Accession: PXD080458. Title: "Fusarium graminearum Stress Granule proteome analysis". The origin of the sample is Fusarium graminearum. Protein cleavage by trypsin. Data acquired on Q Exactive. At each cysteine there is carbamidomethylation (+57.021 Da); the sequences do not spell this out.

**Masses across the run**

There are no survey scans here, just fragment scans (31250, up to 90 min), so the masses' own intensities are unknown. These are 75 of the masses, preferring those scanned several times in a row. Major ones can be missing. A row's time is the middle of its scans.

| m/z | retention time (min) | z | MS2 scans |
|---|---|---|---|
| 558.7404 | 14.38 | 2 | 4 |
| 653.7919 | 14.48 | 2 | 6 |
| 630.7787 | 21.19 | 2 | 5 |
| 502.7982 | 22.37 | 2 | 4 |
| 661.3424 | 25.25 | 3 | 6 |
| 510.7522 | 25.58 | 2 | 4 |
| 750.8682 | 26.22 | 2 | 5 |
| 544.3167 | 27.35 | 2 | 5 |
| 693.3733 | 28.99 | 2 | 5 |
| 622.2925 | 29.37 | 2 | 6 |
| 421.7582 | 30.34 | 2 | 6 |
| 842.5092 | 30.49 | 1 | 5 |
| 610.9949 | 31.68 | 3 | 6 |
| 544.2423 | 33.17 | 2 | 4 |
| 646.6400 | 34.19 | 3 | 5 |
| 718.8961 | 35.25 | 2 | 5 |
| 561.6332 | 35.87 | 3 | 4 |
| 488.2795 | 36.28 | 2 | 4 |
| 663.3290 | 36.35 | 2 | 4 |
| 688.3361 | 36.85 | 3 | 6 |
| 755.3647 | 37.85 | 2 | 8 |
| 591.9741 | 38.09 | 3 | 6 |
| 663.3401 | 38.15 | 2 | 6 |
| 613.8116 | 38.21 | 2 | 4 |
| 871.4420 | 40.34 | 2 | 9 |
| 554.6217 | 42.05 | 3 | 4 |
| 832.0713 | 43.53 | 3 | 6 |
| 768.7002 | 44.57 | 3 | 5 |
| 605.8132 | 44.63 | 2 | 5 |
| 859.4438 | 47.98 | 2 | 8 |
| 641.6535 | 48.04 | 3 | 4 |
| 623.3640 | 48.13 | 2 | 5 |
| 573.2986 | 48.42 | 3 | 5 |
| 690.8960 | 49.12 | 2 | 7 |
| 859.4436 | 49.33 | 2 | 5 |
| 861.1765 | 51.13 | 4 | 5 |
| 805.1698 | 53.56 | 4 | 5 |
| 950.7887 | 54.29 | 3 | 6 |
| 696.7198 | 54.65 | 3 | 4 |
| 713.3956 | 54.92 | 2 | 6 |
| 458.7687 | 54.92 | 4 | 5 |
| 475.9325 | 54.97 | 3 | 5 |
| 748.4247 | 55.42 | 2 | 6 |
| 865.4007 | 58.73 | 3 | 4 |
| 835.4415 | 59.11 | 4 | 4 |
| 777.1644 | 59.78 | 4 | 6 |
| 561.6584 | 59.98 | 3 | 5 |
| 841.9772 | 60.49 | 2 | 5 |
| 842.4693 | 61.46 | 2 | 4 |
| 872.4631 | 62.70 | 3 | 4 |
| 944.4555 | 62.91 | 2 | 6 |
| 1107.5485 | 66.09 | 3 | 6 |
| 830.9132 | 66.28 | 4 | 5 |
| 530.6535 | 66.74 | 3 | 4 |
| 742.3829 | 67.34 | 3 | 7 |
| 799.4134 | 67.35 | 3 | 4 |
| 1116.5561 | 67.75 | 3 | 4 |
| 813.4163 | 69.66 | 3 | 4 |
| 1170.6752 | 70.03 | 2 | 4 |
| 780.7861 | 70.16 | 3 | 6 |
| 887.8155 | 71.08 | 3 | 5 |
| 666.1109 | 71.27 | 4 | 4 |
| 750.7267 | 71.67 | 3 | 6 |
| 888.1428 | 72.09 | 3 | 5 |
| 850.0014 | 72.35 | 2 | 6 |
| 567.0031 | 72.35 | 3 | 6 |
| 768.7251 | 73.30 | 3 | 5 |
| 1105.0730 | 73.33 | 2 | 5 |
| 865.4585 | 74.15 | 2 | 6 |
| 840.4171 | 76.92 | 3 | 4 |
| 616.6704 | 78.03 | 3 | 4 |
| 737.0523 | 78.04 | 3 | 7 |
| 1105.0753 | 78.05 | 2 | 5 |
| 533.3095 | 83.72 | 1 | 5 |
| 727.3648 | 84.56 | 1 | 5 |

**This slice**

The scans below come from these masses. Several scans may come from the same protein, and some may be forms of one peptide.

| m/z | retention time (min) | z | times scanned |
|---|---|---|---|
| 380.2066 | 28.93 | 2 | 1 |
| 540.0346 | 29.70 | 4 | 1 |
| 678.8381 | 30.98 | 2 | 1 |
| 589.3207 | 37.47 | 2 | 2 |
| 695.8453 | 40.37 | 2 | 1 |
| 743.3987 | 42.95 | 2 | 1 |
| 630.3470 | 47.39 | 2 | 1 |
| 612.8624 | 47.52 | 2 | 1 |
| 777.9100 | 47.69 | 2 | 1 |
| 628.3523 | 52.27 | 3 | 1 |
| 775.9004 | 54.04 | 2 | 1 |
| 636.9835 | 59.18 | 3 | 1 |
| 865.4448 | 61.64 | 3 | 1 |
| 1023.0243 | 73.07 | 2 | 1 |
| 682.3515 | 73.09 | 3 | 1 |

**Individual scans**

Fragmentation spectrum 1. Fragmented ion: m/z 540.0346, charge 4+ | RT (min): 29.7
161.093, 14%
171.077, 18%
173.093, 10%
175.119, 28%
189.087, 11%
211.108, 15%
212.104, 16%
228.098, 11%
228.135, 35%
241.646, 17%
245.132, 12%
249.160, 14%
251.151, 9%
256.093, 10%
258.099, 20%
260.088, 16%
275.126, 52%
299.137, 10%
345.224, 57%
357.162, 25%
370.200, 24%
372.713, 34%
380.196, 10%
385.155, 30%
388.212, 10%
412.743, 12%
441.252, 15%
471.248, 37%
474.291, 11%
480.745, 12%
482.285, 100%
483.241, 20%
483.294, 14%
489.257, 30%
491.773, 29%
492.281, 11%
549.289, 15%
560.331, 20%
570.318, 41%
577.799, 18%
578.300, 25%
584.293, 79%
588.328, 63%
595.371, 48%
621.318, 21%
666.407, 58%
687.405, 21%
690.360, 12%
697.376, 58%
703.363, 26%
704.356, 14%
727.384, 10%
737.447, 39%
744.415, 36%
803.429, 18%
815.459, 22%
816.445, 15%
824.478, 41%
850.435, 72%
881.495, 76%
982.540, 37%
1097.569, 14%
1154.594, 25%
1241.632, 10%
Suggested sequence: HHLTVVGATSGDTGSAAIHGLR (prob. 99%)
Protein: Threonine synthase (FG05713.1, A0A098E1W8, Gibberella zeae)
Identified fragments:
161.093, 14% int TS-CO
171.077, 18% int TS-H2O
173.093, 10% int AT
175.119, 28% y1
189.087, 11% int TS
211.108, 15% ?
212.104, 16% ?
228.098, 11% ?
228.135, 35% int VGA
241.646, 17% y4 2+
245.132, 12% b4 2+
249.160, 14% ?
251.151, 9% int HL
256.093, 10% ?
258.099, 20% ?
260.088, 16% int SGD
275.126, 52% b2
299.137, 10% ?
345.224, 57% y3
357.162, 25% ?
370.200, 24% b3-H2O
372.713, 34% b7 2+
380.196, 10% ?
385.155, 30% ?
388.212, 10% b3
412.743, 12% y8 2+
441.252, 15% y9 2+
471.248, 37% b4-H2O
474.291, 11% ?
480.745, 12% ?
482.285, 100% y4
483.241, 20% ?
483.294, 14% ?
489.257, 30% b4
491.773, 29% y10 2+
492.281, 11% ?
549.289, 15% y11 2+
560.331, 20% a5
570.318, 41% b5-H2O
577.799, 18% y12 2+
578.300, 25% y12 2+ isotope
584.293, 79% ?
588.328, 63% b5
595.371, 48% y5
621.318, 21% y13 2+
666.407, 58% y6
687.405, 21% b6
690.360, 12% ?
697.376, 58% ?
703.363, 26% ?
704.356, 14% ?
727.384, 10% ?
737.447, 39% y7
744.415, 36% b7
803.429, 18% ?
815.459, 22% b8
816.445, 15% ?
824.478, 41% y8
850.435, 72% ?
881.495, 76% y9
982.540, 37% y10
1097.569, 14% y11
1154.594, 25% y12
1241.632, 10% y13

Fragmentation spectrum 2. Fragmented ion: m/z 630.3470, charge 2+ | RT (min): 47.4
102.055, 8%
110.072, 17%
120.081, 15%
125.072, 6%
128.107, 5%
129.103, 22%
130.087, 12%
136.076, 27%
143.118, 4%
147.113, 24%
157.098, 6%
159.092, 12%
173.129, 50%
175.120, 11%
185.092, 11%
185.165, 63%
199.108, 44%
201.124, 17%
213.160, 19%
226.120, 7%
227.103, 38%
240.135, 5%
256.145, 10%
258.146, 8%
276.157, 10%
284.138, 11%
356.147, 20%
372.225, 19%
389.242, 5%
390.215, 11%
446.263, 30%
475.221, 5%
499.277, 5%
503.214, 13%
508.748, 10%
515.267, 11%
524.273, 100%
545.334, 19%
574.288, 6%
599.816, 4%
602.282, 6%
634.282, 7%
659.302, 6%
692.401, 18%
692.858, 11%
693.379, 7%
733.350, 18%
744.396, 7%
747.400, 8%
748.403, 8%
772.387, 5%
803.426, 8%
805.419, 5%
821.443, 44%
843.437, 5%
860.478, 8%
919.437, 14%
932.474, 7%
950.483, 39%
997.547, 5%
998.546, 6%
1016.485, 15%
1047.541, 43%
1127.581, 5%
Suggested sequence: VLPEEFVGLEK (prob. 99%)
Protein: Threonine synthase (FG05713.1, A0A098E1W8, Gibberella zeae)
Identified fragments:
102.055, 8% imm(E)
110.072, 17% ?
120.081, 15% imm(F)
125.072, 6% ?
128.107, 5% ?
129.103, 22% y1-H2O
130.087, 12% y1-NH3
136.076, 27% ?
143.118, 4% ?
147.113, 24% y1
157.098, 6% int VG
159.092, 12% ?
173.129, 50% ?
175.120, 11% ?
185.092, 11% ?
185.165, 63% a2
199.108, 44% int PE-CO
201.124, 17% ?
213.160, 19% b2
226.120, 7% ?
227.103, 38% int PE
240.135, 5% ?
256.145, 10% ?
258.146, 8% y2-H2O
276.157, 10% y2
284.138, 11% ?
356.147, 20% int PEE
372.225, 19% ?
389.242, 5% y3
390.215, 11% ?
446.263, 30% y4
475.221, 5% ?
499.277, 5% ?
503.214, 13% int PEEF
508.748, 10% ?
515.267, 11% y9-H2O 2+
524.273, 100% y9 2+
545.334, 19% y5
574.288, 6% ?
599.816, 4% ?
602.282, 6% int PEEFV
634.282, 7% ?
659.302, 6% int PEEFVG
692.401, 18% y6
692.858, 11% ?
693.379, 7% ?
733.350, 18% ?
744.396, 7% ?
747.400, 8% ?
748.403, 8% ?
772.387, 5% ?
803.426, 8% y7-H2O
805.419, 5% ?
821.443, 44% y7
843.437, 5% ?
860.478, 8% ?
919.437, 14% ?
932.474, 7% y8-H2O
950.483, 39% y8
997.547, 5% ?
998.546, 6% ?
1016.485, 15% ?
1047.541, 43% y9
1127.581, 5% ?

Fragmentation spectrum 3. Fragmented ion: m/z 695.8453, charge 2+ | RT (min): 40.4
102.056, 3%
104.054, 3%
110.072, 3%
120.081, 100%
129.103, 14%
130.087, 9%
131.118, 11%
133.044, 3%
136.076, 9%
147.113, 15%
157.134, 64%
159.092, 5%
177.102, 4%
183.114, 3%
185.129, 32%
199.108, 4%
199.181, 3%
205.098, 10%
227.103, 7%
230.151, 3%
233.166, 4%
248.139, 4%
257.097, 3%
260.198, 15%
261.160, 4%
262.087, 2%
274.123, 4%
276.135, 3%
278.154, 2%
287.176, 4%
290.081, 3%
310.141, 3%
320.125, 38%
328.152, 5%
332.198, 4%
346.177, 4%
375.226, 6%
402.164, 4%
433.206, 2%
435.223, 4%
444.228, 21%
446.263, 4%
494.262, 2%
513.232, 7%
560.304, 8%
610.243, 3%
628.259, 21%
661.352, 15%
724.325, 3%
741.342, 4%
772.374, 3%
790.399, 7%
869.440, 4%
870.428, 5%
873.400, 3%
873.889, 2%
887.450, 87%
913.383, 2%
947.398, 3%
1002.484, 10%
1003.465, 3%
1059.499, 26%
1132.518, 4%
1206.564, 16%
Suggested sequence: ALFGDPETNADLK (prob. 99%)
Protein: Threonine synthase (FG05713.1, A0A098E1W8, Gibberella zeae)
Identified fragments:
102.056, 3% imm(E)
104.054, 3% ?
110.072, 3% ?
120.081, 100% imm(F)
129.103, 14% y1-H2O
130.087, 9% y1-NH3
131.118, 11% ?
133.044, 3% ?
136.076, 9% ?
147.113, 15% y1
157.134, 64% a2
159.092, 5% ?
177.102, 4% int FG-CO
183.114, 3% ?
185.129, 32% b2
199.108, 4% int PE-CO
199.181, 3% ?
205.098, 10% int FG
227.103, 7% int PE
230.151, 3% ?
233.166, 4% int LF-CO
248.139, 4% ?
257.097, 3% ?
260.198, 15% y2
261.160, 4% int LF
262.087, 2% ?
274.123, 4% ?
276.135, 3% ?
278.154, 2% ?
287.176, 4% ?
290.081, 3% ?
310.141, 3% int PET-H2O
320.125, 38% int FGD
328.152, 5% int PET
332.198, 4% b3
346.177, 4% ?
375.226, 6% y3
402.164, 4% int TNAD
433.206, 2% int LFGD
435.223, 4% y8-H2O 2+
444.228, 21% y8 2+
446.263, 4% y4
494.262, 2% ?
513.232, 7% int PETNA
560.304, 8% y5
610.243, 3% ?
628.259, 21% int PETNAD
661.352, 15% y6
724.325, 3% ?
741.342, 4% ?
772.374, 3% ?
790.399, 7% y7
869.440, 4% y8-H2O
870.428, 5% y8-NH3
873.400, 3% ?
873.889, 2% ?
887.450, 87% y8
913.383, 2% ?
947.398, 3% ?
1002.484, 10% y9
1003.465, 3% ?
1059.499, 26% y10
1132.518, 4% ?
1206.564, 16% y11

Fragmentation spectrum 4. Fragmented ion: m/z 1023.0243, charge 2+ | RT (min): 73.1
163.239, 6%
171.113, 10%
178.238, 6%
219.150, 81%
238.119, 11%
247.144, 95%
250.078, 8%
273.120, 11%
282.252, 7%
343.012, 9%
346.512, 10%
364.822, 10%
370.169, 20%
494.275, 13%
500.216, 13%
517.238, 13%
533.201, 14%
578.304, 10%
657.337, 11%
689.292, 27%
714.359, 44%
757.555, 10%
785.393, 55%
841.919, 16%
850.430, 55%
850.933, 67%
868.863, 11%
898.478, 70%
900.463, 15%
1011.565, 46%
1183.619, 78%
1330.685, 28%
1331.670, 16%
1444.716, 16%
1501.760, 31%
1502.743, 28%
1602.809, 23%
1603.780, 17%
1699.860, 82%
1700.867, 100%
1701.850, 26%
Suggested sequence: FVVPTGNFGDILAGYFATR (prob. 99%)
Protein: Threonine synthase (FG05713.1, A0A098E1W8, Gibberella zeae)
Identified fragments:
163.239, 6% ?
171.113, 10% ?
178.238, 6% ?
219.150, 81% a2
238.119, 11% ?
247.144, 95% b2
250.078, 8% ?
273.120, 11% int TGN
282.252, 7% ?
343.012, 9% ?
346.512, 10% ?
364.822, 10% ?
370.169, 20% ?
494.275, 13% y4
500.216, 13% ?
517.238, 13% ?
533.201, 14% ?
578.304, 10% ?
657.337, 11% y5
689.292, 27% ?
714.359, 44% y6
757.555, 10% ?
785.393, 55% y7
841.919, 16% y16-NH3 2+
850.430, 55% y16 2+
850.933, 67% y16 2+ isotope
868.863, 11% ?
898.478, 70% y8
900.463, 15% ?
1011.565, 46% y9
1183.619, 78% y11
1330.685, 28% y12
1331.670, 16% ?
1444.716, 16% y13
1501.760, 31% y14
1502.743, 28% ?
1602.809, 23% y15
1603.780, 17% ?
1699.860, 82% y16
1700.867, 100% y16 isotope
1701.850, 26% ?

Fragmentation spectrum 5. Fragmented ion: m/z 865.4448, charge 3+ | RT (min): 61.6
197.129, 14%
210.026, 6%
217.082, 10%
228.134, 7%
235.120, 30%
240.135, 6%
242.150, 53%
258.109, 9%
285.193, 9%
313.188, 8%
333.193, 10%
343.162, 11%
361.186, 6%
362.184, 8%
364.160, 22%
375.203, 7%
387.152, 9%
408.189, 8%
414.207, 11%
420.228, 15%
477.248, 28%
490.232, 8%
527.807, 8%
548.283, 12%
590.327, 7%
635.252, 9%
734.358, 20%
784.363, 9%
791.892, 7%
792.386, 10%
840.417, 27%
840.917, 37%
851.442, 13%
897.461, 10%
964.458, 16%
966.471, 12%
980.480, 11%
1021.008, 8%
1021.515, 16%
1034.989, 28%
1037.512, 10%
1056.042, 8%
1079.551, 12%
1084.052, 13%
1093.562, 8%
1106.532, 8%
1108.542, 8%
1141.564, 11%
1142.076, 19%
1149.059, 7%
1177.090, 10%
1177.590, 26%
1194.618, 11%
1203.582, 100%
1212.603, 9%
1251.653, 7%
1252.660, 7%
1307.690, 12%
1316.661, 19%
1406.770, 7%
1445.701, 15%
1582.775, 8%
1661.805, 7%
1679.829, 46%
Suggested sequence: GLAADGGLFLPHEIPAATEWQSWK (prob. 90%)
Protein: Threonine synthase (FG05713.1, A0A098E1W8, Gibberella zeae)
Identified fragments:
197.129, 14% ?
210.026, 6% ?
217.082, 10% ?
228.134, 7% int GGL
235.120, 30% int PH
240.135, 6% int PAA
242.150, 53% b3
258.109, 9% int AAD
285.193, 9% a4
313.188, 8% b4
333.193, 10% y2
343.162, 11% int DGGL
361.186, 6% ?
362.184, 8% ?
364.160, 22% int PHE
375.203, 7% int GGLF
387.152, 9% ?
408.189, 8% ?
414.207, 11% ?
420.228, 15% y3
477.248, 28% int LPHE
490.232, 8% ?
527.807, 8% ?
548.283, 12% y4
590.327, 7% ?
635.252, 9% ?
734.358, 20% y5
784.363, 9% ?
791.892, 7% y13 2+
792.386, 10% ?
840.417, 27% y14 2+
840.917, 37% y14 2+ isotope
851.442, 13% ?
897.461, 10% ?
964.458, 16% y7
966.471, 12% ?
980.480, 11% ?
1021.008, 8% ?
1021.515, 16% ?
1034.989, 28% ?
1037.512, 10% ?
1056.042, 8% ?
1079.551, 12% b21-NH3 2+
1084.052, 13% y19 2+
1093.562, 8% ?
1106.532, 8% y9
1108.542, 8% ?
1141.564, 11% y20 2+
1142.076, 19% ?
1149.059, 7% ?
1177.090, 10% y21 2+
1177.590, 26% y21 2+ isotope
1194.618, 11% ?
1203.582, 100% y10
1212.603, 9% y22 2+
1251.653, 7% ?
1252.660, 7% ?
1307.690, 12% ?
1316.661, 19% y11
1406.770, 7% ?
1445.701, 15% y12
1582.775, 8% y13
1661.805, 7% y14-H2O
1679.829, 46% y14

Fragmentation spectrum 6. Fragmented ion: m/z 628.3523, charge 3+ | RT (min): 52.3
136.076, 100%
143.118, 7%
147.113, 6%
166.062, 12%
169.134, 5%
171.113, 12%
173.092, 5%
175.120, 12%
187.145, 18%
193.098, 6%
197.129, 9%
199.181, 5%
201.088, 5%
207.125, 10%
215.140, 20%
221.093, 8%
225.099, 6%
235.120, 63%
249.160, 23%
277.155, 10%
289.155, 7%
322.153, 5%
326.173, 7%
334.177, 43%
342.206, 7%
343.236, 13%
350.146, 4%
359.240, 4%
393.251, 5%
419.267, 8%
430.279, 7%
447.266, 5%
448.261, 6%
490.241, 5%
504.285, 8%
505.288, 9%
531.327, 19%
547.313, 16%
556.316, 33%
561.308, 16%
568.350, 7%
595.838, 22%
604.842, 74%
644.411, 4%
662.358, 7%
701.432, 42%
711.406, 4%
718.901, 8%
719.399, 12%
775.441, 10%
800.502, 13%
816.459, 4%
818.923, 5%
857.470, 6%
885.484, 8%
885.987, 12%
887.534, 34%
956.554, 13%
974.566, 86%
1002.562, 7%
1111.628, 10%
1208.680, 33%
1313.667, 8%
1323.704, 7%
Suggested sequence: LGYILDPHSSVGITAALR (prob. 99%)
Protein: Threonine synthase (FG05713.1, A0A098E1W8, Gibberella zeae)
Identified fragments:
136.076, 100% imm(Y)
143.118, 7% a2
147.113, 6% ?
166.062, 12% ?
169.134, 5% ?
171.113, 12% b2
173.092, 5% int TA
175.120, 12% y1
187.145, 18% int IT-CO
193.098, 6% int GY-CO
197.129, 9% int IT-H2O
199.181, 5% ?
201.088, 5% ?
207.125, 10% int PH-CO
215.140, 20% int IT
221.093, 8% int GY
225.099, 6% int HS
235.120, 63% int PH
249.160, 23% int YI-CO
277.155, 10% int YI
289.155, 7% ?
322.153, 5% int PHS
326.173, 7% int LDP
334.177, 43% b3
342.206, 7% int ILD
343.236, 13% ?
350.146, 4% int DPH
359.240, 4% y3
393.251, 5% ?
419.267, 8% a4
430.279, 7% y4
447.266, 5% b4
448.261, 6% ?
490.241, 5% ?
504.285, 8% ?
505.288, 9% ?
531.327, 19% y5
547.313, 16% y11-H2O 2+
556.316, 33% y11 2+
561.308, 16% ?
568.350, 7% ?
595.838, 22% y12-H2O 2+
604.842, 74% y12 2+
644.411, 4% y6
662.358, 7% y13 2+
701.432, 42% y7
711.406, 4% ?
718.901, 8% y14 2+
719.399, 12% y14 2+ isotope
775.441, 10% y15 2+
800.502, 13% y8
816.459, 4% ?
818.923, 5% ?
857.470, 6% ?
885.484, 8% y17 2+
885.987, 12% y17 2+ isotope
887.534, 34% y9
956.554, 13% y10-H2O
974.566, 86% y10
1002.562, 7% ?
1111.628, 10% y11
1208.680, 33% y12
1313.667, 8% ?
1323.704, 7% y13

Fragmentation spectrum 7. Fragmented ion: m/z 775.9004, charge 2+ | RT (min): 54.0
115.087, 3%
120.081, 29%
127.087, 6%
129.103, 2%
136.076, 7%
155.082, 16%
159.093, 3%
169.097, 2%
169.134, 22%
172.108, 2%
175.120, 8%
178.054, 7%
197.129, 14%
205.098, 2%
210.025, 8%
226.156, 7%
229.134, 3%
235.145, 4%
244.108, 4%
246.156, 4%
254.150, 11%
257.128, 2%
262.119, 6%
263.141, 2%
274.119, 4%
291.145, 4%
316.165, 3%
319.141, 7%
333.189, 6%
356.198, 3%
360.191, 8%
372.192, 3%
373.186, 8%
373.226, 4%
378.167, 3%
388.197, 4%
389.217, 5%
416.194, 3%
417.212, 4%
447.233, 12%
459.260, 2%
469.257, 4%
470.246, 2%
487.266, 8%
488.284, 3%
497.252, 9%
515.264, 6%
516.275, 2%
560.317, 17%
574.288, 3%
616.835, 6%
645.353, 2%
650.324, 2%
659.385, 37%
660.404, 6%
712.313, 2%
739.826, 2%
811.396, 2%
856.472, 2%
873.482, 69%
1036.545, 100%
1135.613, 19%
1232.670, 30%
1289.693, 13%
Suggested sequence: GGFGPVYVDVLNSAR (prob. 99%)
Protein: Threonine synthase (FG05713.1, A0A098E1W8, Gibberella zeae)
Identified fragments:
115.087, 3% ?
120.081, 29% imm(F)
127.087, 6% int GP-CO
129.103, 2% ?
136.076, 7% imm(Y)
155.082, 16% int GP
159.093, 3% ?
169.097, 2% ?
169.134, 22% int PV-CO
172.108, 2% ?
175.120, 8% y1
178.054, 7% ?
197.129, 14% int PV
205.098, 2% int GF
210.025, 8% ?
226.156, 7% ?
229.134, 3% ?
235.145, 4% int VY-CO
244.108, 4% b3-H2O
246.156, 4% y2
254.150, 11% int GPV
257.128, 2% ?
262.119, 6% b3
263.141, 2% int VY
274.119, 4% ?
291.145, 4% a4
316.165, 3% y3-NH3
319.141, 7% b4
333.189, 6% y3
356.198, 3% ?
360.191, 8% int PVY
372.192, 3% ?
373.186, 8% ?
373.226, 4% ?
378.167, 3% int YVD
388.197, 4% a5
389.217, 5% ?
416.194, 3% b5
417.212, 4% int GPVY
447.233, 12% y4
459.260, 2% int PVYV
469.257, 4% ?
470.246, 2% ?
487.266, 8% a6
488.284, 3% ?
497.252, 9% b6-H2O
515.264, 6% b6
516.275, 2% ?
560.317, 17% y5
574.288, 3% int PVYVD
616.835, 6% y11 2+
645.353, 2% y12 2+
650.324, 2% ?
659.385, 37% y6
660.404, 6% ?
712.313, 2% ?
739.826, 2% ?
811.396, 2% ?
856.472, 2% ?
873.482, 69% y8
1036.545, 100% y9
1135.613, 19% y10
1232.670, 30% y11
1289.693, 13% y12

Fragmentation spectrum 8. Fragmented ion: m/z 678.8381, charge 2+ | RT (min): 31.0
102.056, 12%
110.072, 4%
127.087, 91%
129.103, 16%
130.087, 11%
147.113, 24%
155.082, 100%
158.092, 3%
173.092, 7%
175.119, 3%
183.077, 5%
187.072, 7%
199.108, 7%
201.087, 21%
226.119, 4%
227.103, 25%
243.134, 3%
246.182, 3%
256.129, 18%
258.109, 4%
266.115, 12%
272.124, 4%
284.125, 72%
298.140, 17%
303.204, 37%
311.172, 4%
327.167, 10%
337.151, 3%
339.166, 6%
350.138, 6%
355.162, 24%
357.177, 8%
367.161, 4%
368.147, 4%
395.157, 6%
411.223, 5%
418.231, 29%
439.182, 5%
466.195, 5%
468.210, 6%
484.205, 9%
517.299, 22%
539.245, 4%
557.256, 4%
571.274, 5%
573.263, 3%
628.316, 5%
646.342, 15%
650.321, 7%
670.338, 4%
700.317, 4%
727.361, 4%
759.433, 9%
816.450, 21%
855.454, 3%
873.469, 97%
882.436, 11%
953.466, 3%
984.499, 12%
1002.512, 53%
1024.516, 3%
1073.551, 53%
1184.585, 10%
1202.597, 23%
Suggested sequence: GPEAEGGLEVDGVK (prob. 99%)
Protein: Threonine synthase (FG05713.1, A0A098E1W8, Gibberella zeae)
Identified fragments:
102.056, 12% imm(E)
110.072, 4% ?
127.087, 91% a2
129.103, 16% y1-H2O
130.087, 11% y1-NH3
147.113, 24% y1
155.082, 100% b2
158.092, 3% ?
173.092, 7% int EA-CO
175.119, 3% ?
183.077, 5% int EA-H2O
187.072, 7% int EG
199.108, 7% int PE-CO
201.087, 21% int EA
226.119, 4% ?
227.103, 25% int PE
243.134, 3% int LE
246.182, 3% y2
256.129, 18% a3
258.109, 4% int AEG
266.115, 12% b3-H2O
272.124, 4% int VDG
284.125, 72% b3
298.140, 17% int PEA
303.204, 37% y3
311.172, 4% ?
327.167, 10% a4
337.151, 3% b4-H2O
339.166, 6% ?
350.138, 6% ?
355.162, 24% b4
357.177, 8% int EGGL
367.161, 4% ?
368.147, 4% ?
395.157, 6% ?
411.223, 5% ?
418.231, 29% y4
439.182, 5% ?
466.195, 5% b5-H2O
468.210, 6% ?
484.205, 9% b5
517.299, 22% y5
539.245, 4% ?
557.256, 4% ?
571.274, 5% ?
573.263, 3% ?
628.316, 5% ?
646.342, 15% y6
650.321, 7% y13 2+
670.338, 4% ?
700.317, 4% ?
727.361, 4% ?
759.433, 9% y7
816.450, 21% y8
855.454, 3% y9-H2O
873.469, 97% y9
882.436, 11% ?
953.466, 3% ?
984.499, 12% y10-H2O
1002.512, 53% y10
1024.516, 3% ?
1073.551, 53% y11
1184.585, 10% y12-H2O
1202.597, 23% y12

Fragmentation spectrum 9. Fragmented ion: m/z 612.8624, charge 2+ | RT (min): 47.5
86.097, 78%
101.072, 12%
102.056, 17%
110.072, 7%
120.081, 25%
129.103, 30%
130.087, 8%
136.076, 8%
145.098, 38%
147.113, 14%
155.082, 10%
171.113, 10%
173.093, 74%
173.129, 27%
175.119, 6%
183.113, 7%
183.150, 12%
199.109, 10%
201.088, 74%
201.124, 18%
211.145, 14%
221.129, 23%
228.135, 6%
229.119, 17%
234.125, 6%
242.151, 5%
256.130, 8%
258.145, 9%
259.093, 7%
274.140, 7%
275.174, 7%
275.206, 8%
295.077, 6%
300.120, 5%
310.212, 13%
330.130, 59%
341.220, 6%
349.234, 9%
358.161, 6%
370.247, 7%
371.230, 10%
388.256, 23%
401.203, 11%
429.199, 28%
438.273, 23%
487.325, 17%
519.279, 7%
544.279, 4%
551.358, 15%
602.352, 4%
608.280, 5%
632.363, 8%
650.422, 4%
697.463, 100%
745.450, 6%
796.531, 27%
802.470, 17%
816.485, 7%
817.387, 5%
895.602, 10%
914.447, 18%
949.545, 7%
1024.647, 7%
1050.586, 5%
Suggested sequence: AEEVVPLVQLK (prob. 99%)
Protein: Threonine synthase (FG05713.1, A0A098E1W8, Gibberella zeae)
Identified fragments:
86.097, 78% imm(L/I)
101.072, 12% imm(Q)
102.056, 17% imm(E)
110.072, 7% ?
120.081, 25% ?
129.103, 30% y1-H2O
130.087, 8% y1-NH3
136.076, 8% ?
145.098, 38% ?
147.113, 14% y1
155.082, 10% ?
171.113, 10% ?
173.093, 74% a2
173.129, 27% ?
175.119, 6% ?
183.113, 7% ?
183.150, 12% int PL-CO
199.109, 10% ?
201.088, 74% b2
201.124, 18% int EV-CO
211.145, 14% int PL
221.129, 23% ?
228.135, 6% int VQ
229.119, 17% int EV
234.125, 6% ?
242.151, 5% int QL
256.130, 8% ?
258.145, 9% ?
259.093, 7% int EE
274.140, 7% ?
275.174, 7% ?
275.206, 8% ?
295.077, 6% ?
300.120, 5% ?
310.212, 13% int VPL
330.130, 59% b3
341.220, 6% int LVQ
349.234, 9% y6 2+
358.161, 6% int EEV
370.247, 7% y3-H2O
371.230, 10% y3-NH3
388.256, 23% y3
401.203, 11% a4
429.199, 28% b4
438.273, 23% int PLVQ
487.325, 17% y4
519.279, 7% ?
544.279, 4% ?
551.358, 15% int PLVQL
602.352, 4% ?
608.280, 5% ?
632.363, 8% ?
650.422, 4% ?
697.463, 100% y6
745.450, 6% ?
796.531, 27% y7
802.470, 17% ?
816.485, 7% ?
817.387, 5% ?
895.602, 10% y8
914.447, 18% ?
949.545, 7% ?
1024.647, 7% y9
1050.586, 5% ?

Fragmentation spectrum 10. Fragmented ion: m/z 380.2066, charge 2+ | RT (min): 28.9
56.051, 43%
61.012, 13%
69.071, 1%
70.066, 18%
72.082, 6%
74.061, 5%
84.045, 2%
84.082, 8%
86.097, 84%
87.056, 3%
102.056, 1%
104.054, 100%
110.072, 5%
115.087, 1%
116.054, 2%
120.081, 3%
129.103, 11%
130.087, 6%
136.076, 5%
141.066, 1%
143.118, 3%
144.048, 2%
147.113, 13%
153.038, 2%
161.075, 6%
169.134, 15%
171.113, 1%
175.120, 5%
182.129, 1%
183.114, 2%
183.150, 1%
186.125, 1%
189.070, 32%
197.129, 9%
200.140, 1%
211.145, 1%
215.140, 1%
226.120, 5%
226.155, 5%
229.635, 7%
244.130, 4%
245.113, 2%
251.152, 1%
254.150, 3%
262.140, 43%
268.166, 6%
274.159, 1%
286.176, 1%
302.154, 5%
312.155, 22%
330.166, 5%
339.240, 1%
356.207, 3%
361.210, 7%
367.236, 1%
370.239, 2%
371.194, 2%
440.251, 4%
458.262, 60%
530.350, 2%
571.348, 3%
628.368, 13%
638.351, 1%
Suggested sequence: MGLPVDK (prob. 99%)
Protein: Threonine synthase (FG05713.1, A0A098E1W8, Gibberella zeae)
Identified fragments:
56.051, 43% ?
61.012, 13% ?
69.071, 1% ?
70.066, 18% imm(P)
72.082, 6% imm(V)
74.061, 5% ?
84.045, 2% ?
84.082, 8% imm(K-NH3)
86.097, 84% imm(L/I)
87.056, 3% ?
102.056, 1% ?
104.054, 100% imm(M)
110.072, 5% ?
115.087, 1% ?
116.054, 2% ?
120.081, 3% ?
129.103, 11% y1-H2O
130.087, 6% y1-NH3
136.076, 5% ?
141.066, 1% ?
143.118, 3% int GL-CO
144.048, 2% ?
147.113, 13% y1
153.038, 2% ?
161.075, 6% a2
169.134, 15% int PV-CO
171.113, 1% int GL
175.120, 5% ?
182.129, 1% ?
183.114, 2% ?
183.150, 1% int LP-CO
186.125, 1% ?
189.070, 32% b2
197.129, 9% int PV
200.140, 1% ?
211.145, 1% int LP
215.140, 1% ?
226.120, 5% ?
226.155, 5% ?
229.635, 7% y4 2+
244.130, 4% y2-H2O
245.113, 2% y2-NH3
251.152, 1% ?
254.150, 3% ?
262.140, 43% y2
268.166, 6% int GLP
274.159, 1% a3
286.176, 1% y5 2+
302.154, 5% b3
312.155, 22% int PVD
330.166, 5% ?
339.240, 1% ?
356.207, 3% ?
361.210, 7% y3
367.236, 1% int GLPV
370.239, 2% ?
371.194, 2% ?
440.251, 4% y4-H2O
458.262, 60% y4
530.350, 2% ?
571.348, 3% y5
628.368, 13% y6
638.351, 1% ?

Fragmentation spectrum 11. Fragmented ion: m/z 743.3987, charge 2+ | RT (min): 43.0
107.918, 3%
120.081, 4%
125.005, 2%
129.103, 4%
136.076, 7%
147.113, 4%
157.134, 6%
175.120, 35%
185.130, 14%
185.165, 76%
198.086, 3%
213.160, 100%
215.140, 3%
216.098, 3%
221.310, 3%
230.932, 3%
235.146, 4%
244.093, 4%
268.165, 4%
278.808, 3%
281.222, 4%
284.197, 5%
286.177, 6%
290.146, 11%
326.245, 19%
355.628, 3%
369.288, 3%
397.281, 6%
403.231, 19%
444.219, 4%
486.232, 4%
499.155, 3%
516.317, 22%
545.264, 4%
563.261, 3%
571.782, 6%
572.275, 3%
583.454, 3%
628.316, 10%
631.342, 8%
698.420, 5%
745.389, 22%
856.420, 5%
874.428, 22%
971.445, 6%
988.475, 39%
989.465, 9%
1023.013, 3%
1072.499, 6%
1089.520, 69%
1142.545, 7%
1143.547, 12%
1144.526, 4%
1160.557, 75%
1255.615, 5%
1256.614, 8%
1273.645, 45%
Suggested sequence: LVIATNENDILDR (prob. 99%)
Protein: Threonine synthase (FG05713.1, A0A098E1W8, Gibberella zeae)
Identified fragments:
107.918, 3% ?
120.081, 4% ?
125.005, 2% ?
129.103, 4% ?
136.076, 7% ?
147.113, 4% ?
157.134, 6% int IA-CO
175.120, 35% y1
185.130, 14% int IA
185.165, 76% a2
198.086, 3% int TN-H2O
213.160, 100% b2
215.140, 3% ?
216.098, 3% int TN
221.310, 3% ?
230.932, 3% ?
235.146, 4% ?
244.093, 4% int NE
268.165, 4% int IAT-H2O
278.808, 3% ?
281.222, 4% ?
284.197, 5% int VIA
286.177, 6% int IAT
290.146, 11% y2
326.245, 19% b3
355.628, 3% ?
369.288, 3% a4
397.281, 6% b4
403.231, 19% y3
444.219, 4% ?
486.232, 4% ?
499.155, 3% ?
516.317, 22% y4
545.264, 4% y9 2+
563.261, 3% ?
571.782, 6% y10-H2O 2+
572.275, 3% y10-NH3 2+
583.454, 3% ?
628.316, 10% y11-H2O 2+
631.342, 8% y5
698.420, 5% ?
745.389, 22% y6
856.420, 5% y7-H2O
874.428, 22% y7
971.445, 6% y8-NH3
988.475, 39% y8
989.465, 9% ?
1023.013, 3% ?
1072.499, 6% y9-NH3
1089.520, 69% y9
1142.545, 7% y10-H2O
1143.547, 12% ?
1144.526, 4% ?
1160.557, 75% y10
1255.615, 5% ?
1256.614, 8% y11-NH3
1273.645, 45% y11

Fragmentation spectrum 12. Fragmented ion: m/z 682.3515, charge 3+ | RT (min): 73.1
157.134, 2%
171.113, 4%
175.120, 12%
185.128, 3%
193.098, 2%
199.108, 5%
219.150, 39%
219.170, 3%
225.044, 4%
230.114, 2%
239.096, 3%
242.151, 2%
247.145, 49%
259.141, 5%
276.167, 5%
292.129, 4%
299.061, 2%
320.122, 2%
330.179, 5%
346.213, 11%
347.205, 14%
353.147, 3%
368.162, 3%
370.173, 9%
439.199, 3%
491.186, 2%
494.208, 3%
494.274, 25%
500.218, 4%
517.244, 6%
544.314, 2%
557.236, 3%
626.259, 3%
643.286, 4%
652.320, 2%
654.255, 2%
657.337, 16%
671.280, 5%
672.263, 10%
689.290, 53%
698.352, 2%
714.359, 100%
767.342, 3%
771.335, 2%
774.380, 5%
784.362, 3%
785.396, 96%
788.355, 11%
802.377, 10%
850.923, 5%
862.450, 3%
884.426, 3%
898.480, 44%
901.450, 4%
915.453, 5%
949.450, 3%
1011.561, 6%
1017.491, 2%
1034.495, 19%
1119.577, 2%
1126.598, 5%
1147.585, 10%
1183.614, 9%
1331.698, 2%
The same neutral mass as scan 4, in a different charge state and at about the same time. Recurring here: scan 4's b2, y4, y5, y6, y7, y8, y9 and y11.
Suggested sequence: FVVPTGNFGDILAGYFATR (prob. 99%)
Protein: Threonine synthase (FG05713.1, A0A098E1W8, Gibberella zeae)
Identified fragments:
157.134, 2% int LA-CO
171.113, 4% int PT-CO
175.120, 12% y1
185.128, 3% int LA
193.098, 2% ?
199.108, 5% int PT
219.150, 39% a2
219.170, 3% ?
225.044, 4% ?
230.114, 2% ?
239.096, 3% ?
242.151, 2% int LAG
247.145, 49% b2
259.141, 5% y2-NH3
276.167, 5% y2
292.129, 4% int AGY
299.061, 2% ?
320.122, 2% int FGD
330.179, 5% y3-NH3
346.213, 11% b3
347.205, 14% y3
353.147, 3% ?
368.162, 3% int GYF
370.173, 9% int PTGN
439.199, 3% int AGYF
491.186, 2% ?
494.208, 3% ?
494.274, 25% y4
500.218, 4% ?
517.244, 6% int PTGNF
544.314, 2% b5
557.236, 3% ?
626.259, 3% ?
643.286, 4% ?
652.320, 2% ?
654.255, 2% ?
657.337, 16% y5
671.280, 5% ?
672.263, 10% ?
689.290, 53% ?
698.352, 2% b7-NH3
714.359, 100% y6
767.342, 3% ?
771.335, 2% ?
774.380, 5% ?
784.362, 3% ?
785.396, 96% y7
788.355, 11% ?
802.377, 10% ?
850.923, 5% ?
862.450, 3% b8
884.426, 3% ?
898.480, 44% y8
901.450, 4% ?
915.453, 5% ?
949.450, 3% ?
1011.561, 6% y9
1017.491, 2% ?
1034.495, 19% b10
1119.577, 2% ?
1126.598, 5% y10
1147.585, 10% b11
1183.614, 9% y11
1331.698, 2% b13

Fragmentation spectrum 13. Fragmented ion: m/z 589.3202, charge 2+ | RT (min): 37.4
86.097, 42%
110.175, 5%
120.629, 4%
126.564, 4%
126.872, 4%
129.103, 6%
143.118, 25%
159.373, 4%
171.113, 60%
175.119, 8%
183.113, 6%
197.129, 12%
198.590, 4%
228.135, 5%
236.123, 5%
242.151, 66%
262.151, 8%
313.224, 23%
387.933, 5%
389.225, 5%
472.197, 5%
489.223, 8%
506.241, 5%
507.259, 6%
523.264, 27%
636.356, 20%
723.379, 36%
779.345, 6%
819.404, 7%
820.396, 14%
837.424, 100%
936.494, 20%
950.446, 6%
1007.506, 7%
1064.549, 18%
Suggested sequence: LGAVNSINFSR (prob. 99%)
Protein: Threonine synthase (FG05713.1, A0A098E1W8, Gibberella zeae)
Identified fragments:
86.097, 42% imm(L/I)
110.175, 5% ?
120.629, 4% ?
126.564, 4% ?
126.872, 4% ?
129.103, 6% ?
143.118, 25% a2
159.373, 4% ?
171.113, 60% b2
175.119, 8% y1
183.113, 6% ?
197.129, 12% ?
198.590, 4% ?
228.135, 5% int IN
236.123, 5% ?
242.151, 66% b3
262.151, 8% y2
313.224, 23% ?
387.933, 5% ?
389.225, 5% ?
472.197, 5% ?
489.223, 8% ?
506.241, 5% y4-NH3
507.259, 6% ?
523.264, 27% y4
636.356, 20% y5
723.379, 36% y6
779.345, 6% ?
819.404, 7% y7-H2O
820.396, 14% y7-NH3
837.424, 100% y7
936.494, 20% y8
950.446, 6% ?
1007.506, 7% ?
1064.549, 18% y10

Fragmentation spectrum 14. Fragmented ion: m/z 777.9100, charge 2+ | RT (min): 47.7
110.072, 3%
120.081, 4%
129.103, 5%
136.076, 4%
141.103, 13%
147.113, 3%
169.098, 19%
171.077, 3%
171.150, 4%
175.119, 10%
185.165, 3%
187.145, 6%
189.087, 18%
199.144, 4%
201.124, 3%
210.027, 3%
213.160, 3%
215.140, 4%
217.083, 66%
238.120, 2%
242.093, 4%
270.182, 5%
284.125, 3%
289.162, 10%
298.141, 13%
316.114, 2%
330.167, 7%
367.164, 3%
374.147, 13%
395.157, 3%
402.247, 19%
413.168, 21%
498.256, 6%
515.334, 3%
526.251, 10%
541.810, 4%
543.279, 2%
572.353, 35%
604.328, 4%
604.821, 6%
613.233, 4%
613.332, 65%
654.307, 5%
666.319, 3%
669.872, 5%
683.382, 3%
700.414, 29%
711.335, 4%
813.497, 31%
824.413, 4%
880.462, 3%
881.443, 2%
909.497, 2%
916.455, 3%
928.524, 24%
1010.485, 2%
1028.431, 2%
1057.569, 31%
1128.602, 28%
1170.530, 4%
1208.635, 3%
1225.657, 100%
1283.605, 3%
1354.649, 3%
Suggested sequence: SEIPAEDLQGIINR (prob. 99%)
Protein: Threonine synthase (FG05713.1, A0A098E1W8, Gibberella zeae)
Identified fragments:
110.072, 3% ?
120.081, 4% ?
129.103, 5% ?
136.076, 4% ?
141.103, 13% int PA-CO
147.113, 3% ?
169.098, 19% int PA
171.077, 3% ?
171.150, 4% ?
175.119, 10% y1
185.165, 3% ?
187.145, 6% ?
189.087, 18% a2
199.144, 4% ?
201.124, 3% ?
210.027, 3% ?
213.160, 3% ?
215.140, 4% ?
217.083, 66% b2
238.120, 2% ?
242.093, 4% ?
270.182, 5% ?
284.125, 3% ?
289.162, 10% y2
298.141, 13% int PAE
316.114, 2% int AED
330.167, 7% b3
367.164, 3% ?
374.147, 13% ?
395.157, 3% ?
402.247, 19% y3
413.168, 21% int PAED
498.256, 6% b5
515.334, 3% y4
526.251, 10% int PAEDL
541.810, 4% ?
543.279, 2% ?
572.353, 35% y5
604.328, 4% y11-H2O 2+
604.821, 6% y11-NH3 2+
613.233, 4% ?
613.332, 65% y11 2+
654.307, 5% int PAEDLQ
666.319, 3% ?
669.872, 5% y12 2+
683.382, 3% y6-NH3
700.414, 29% y6
711.335, 4% ?
813.497, 31% y7
824.413, 4% ?
880.462, 3% ?
881.443, 2% ?
909.497, 2% ?
916.455, 3% ?
928.524, 24% y8
1010.485, 2% ?
1028.431, 2% ?
1057.569, 31% y9
1128.602, 28% y10
1170.530, 4% ?
1208.635, 3% y11-NH3
1225.657, 100% y11
1283.605, 3% ?
1354.649, 3% ?

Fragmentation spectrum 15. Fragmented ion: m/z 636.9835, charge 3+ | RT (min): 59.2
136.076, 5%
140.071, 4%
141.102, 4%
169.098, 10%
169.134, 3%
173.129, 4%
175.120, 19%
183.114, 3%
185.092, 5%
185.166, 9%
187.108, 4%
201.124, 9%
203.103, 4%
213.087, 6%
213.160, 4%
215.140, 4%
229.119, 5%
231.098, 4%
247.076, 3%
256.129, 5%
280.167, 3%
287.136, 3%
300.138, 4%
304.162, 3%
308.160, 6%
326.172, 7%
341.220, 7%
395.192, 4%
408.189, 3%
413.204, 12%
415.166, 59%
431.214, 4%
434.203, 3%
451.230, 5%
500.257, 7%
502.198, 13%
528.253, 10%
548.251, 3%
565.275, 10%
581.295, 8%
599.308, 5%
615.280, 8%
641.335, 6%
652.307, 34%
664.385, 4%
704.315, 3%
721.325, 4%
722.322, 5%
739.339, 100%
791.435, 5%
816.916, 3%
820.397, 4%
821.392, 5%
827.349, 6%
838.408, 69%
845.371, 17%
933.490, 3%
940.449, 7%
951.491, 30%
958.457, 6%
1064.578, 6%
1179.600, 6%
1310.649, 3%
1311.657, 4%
Suggested sequence: ETLSPAMDILVSSNFER (prob. 99%)
Protein: Threonine synthase (FG05713.1, A0A098E1W8, Gibberella zeae)
Identified fragments:
136.076, 5% ?
140.071, 4% ?
141.102, 4% int PA-CO
169.098, 10% int PA
169.134, 3% ?
173.129, 4% int LS-CO
175.120, 19% y1
183.114, 3% int LS-H2O
185.092, 5% int SP
185.166, 9% int LV-CO
187.108, 4% int VS
201.124, 9% int LS
203.103, 4% a2
213.087, 6% b2-H2O
213.160, 4% int LV
215.140, 4% int TL
229.119, 5% int DI
231.098, 4% b2
247.076, 3% int MD
256.129, 5% int SPA
280.167, 3% ?
287.136, 3% y2-NH3
300.138, 4% int PAM
304.162, 3% y2
308.160, 6% ?
326.172, 7% b3-H2O
341.220, 7% ?
395.192, 4% ?
408.189, 3% ?
413.204, 12% b4-H2O
415.166, 59% int PAMD
431.214, 4% b4
434.203, 3% y3-NH3
451.230, 5% y3
500.257, 7% ?
502.198, 13% ?
528.253, 10% int PAMDI
548.251, 3% y4-NH3
565.275, 10% y4
581.295, 8% b6-H2O
599.308, 5% b6
615.280, 8% ?
641.335, 6% int PAMDIL
652.307, 34% y5
664.385, 4% ?
704.315, 3% ?
721.325, 4% y6-H2O
722.322, 5% ?
739.339, 100% y6
791.435, 5% ?
816.916, 3% ?
820.397, 4% y7-H2O
821.392, 5% ?
827.349, 6% ?
838.408, 69% y7
845.371, 17% b8
933.490, 3% y8-H2O
940.449, 7% b9-H2O
951.491, 30% y8
958.457, 6% b9
1064.578, 6% y9
1179.600, 6% y10
1310.649, 3% y11
1311.657, 4% y11 isotope

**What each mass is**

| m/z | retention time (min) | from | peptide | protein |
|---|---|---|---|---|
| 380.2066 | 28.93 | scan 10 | MGLPVDK | Threonine synthase (A0A098E1W8) |
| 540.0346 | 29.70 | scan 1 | HHLTVVGATSGDTGSAAIHGLR | Threonine synthase (A0A098E1W8) |
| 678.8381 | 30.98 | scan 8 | GPEAEGGLEVDGVK | Threonine synthase (A0A098E1W8) |
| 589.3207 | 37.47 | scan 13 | LGAVNSINFSR | Threonine synthase (A0A098E1W8) |
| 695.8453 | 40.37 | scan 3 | ALFGDPETNADLK | Threonine synthase (A0A098E1W8) |
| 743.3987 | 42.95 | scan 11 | LVIATNENDILDR | Threonine synthase (A0A098E1W8) |
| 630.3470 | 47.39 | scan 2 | VLPEEFVGLEK | Threonine synthase (A0A098E1W8) |
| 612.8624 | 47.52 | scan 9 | AEEVVPLVQLK | Threonine synthase (A0A098E1W8) |
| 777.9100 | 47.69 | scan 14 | SEIPAEDLQGIINR | Threonine synthase (A0A098E1W8) |
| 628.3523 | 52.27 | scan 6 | LGYILDPHSSVGITAALR | Threonine synthase (A0A098E1W8) |
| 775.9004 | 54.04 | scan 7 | GGFGPVYVDVLNSAR | Threonine synthase (A0A098E1W8) |
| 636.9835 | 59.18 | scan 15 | ETLSPAMDILVSSNFER | Threonine synthase (A0A098E1W8) |
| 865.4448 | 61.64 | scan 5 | GLAADGGLFLPHEIPAATEWQSWK | Threonine synthase (A0A098E1W8) |
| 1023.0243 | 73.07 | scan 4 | FVVPTGNFGDILAGYFATR | Threonine synthase (A0A098E1W8) |
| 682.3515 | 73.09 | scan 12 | FVVPTGNFGDILAGYFATR | Threonine synthase (A0A098E1W8) |

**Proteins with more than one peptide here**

- Scans 1, 2, 3, 4, 5, 6, 7, 8, 9, 10, 11, 12, 13, 14 and 15: 14 peptides of Threonine synthase (FG05713.1, A0A098E1W8, Gibberella zeae). These scans cover residues 99-122, 141-154, 161-171, 216-237, 287-310, 340-378, 392-405, 413-429, 468-482, 506-523 and 565-575 of its 605 residues.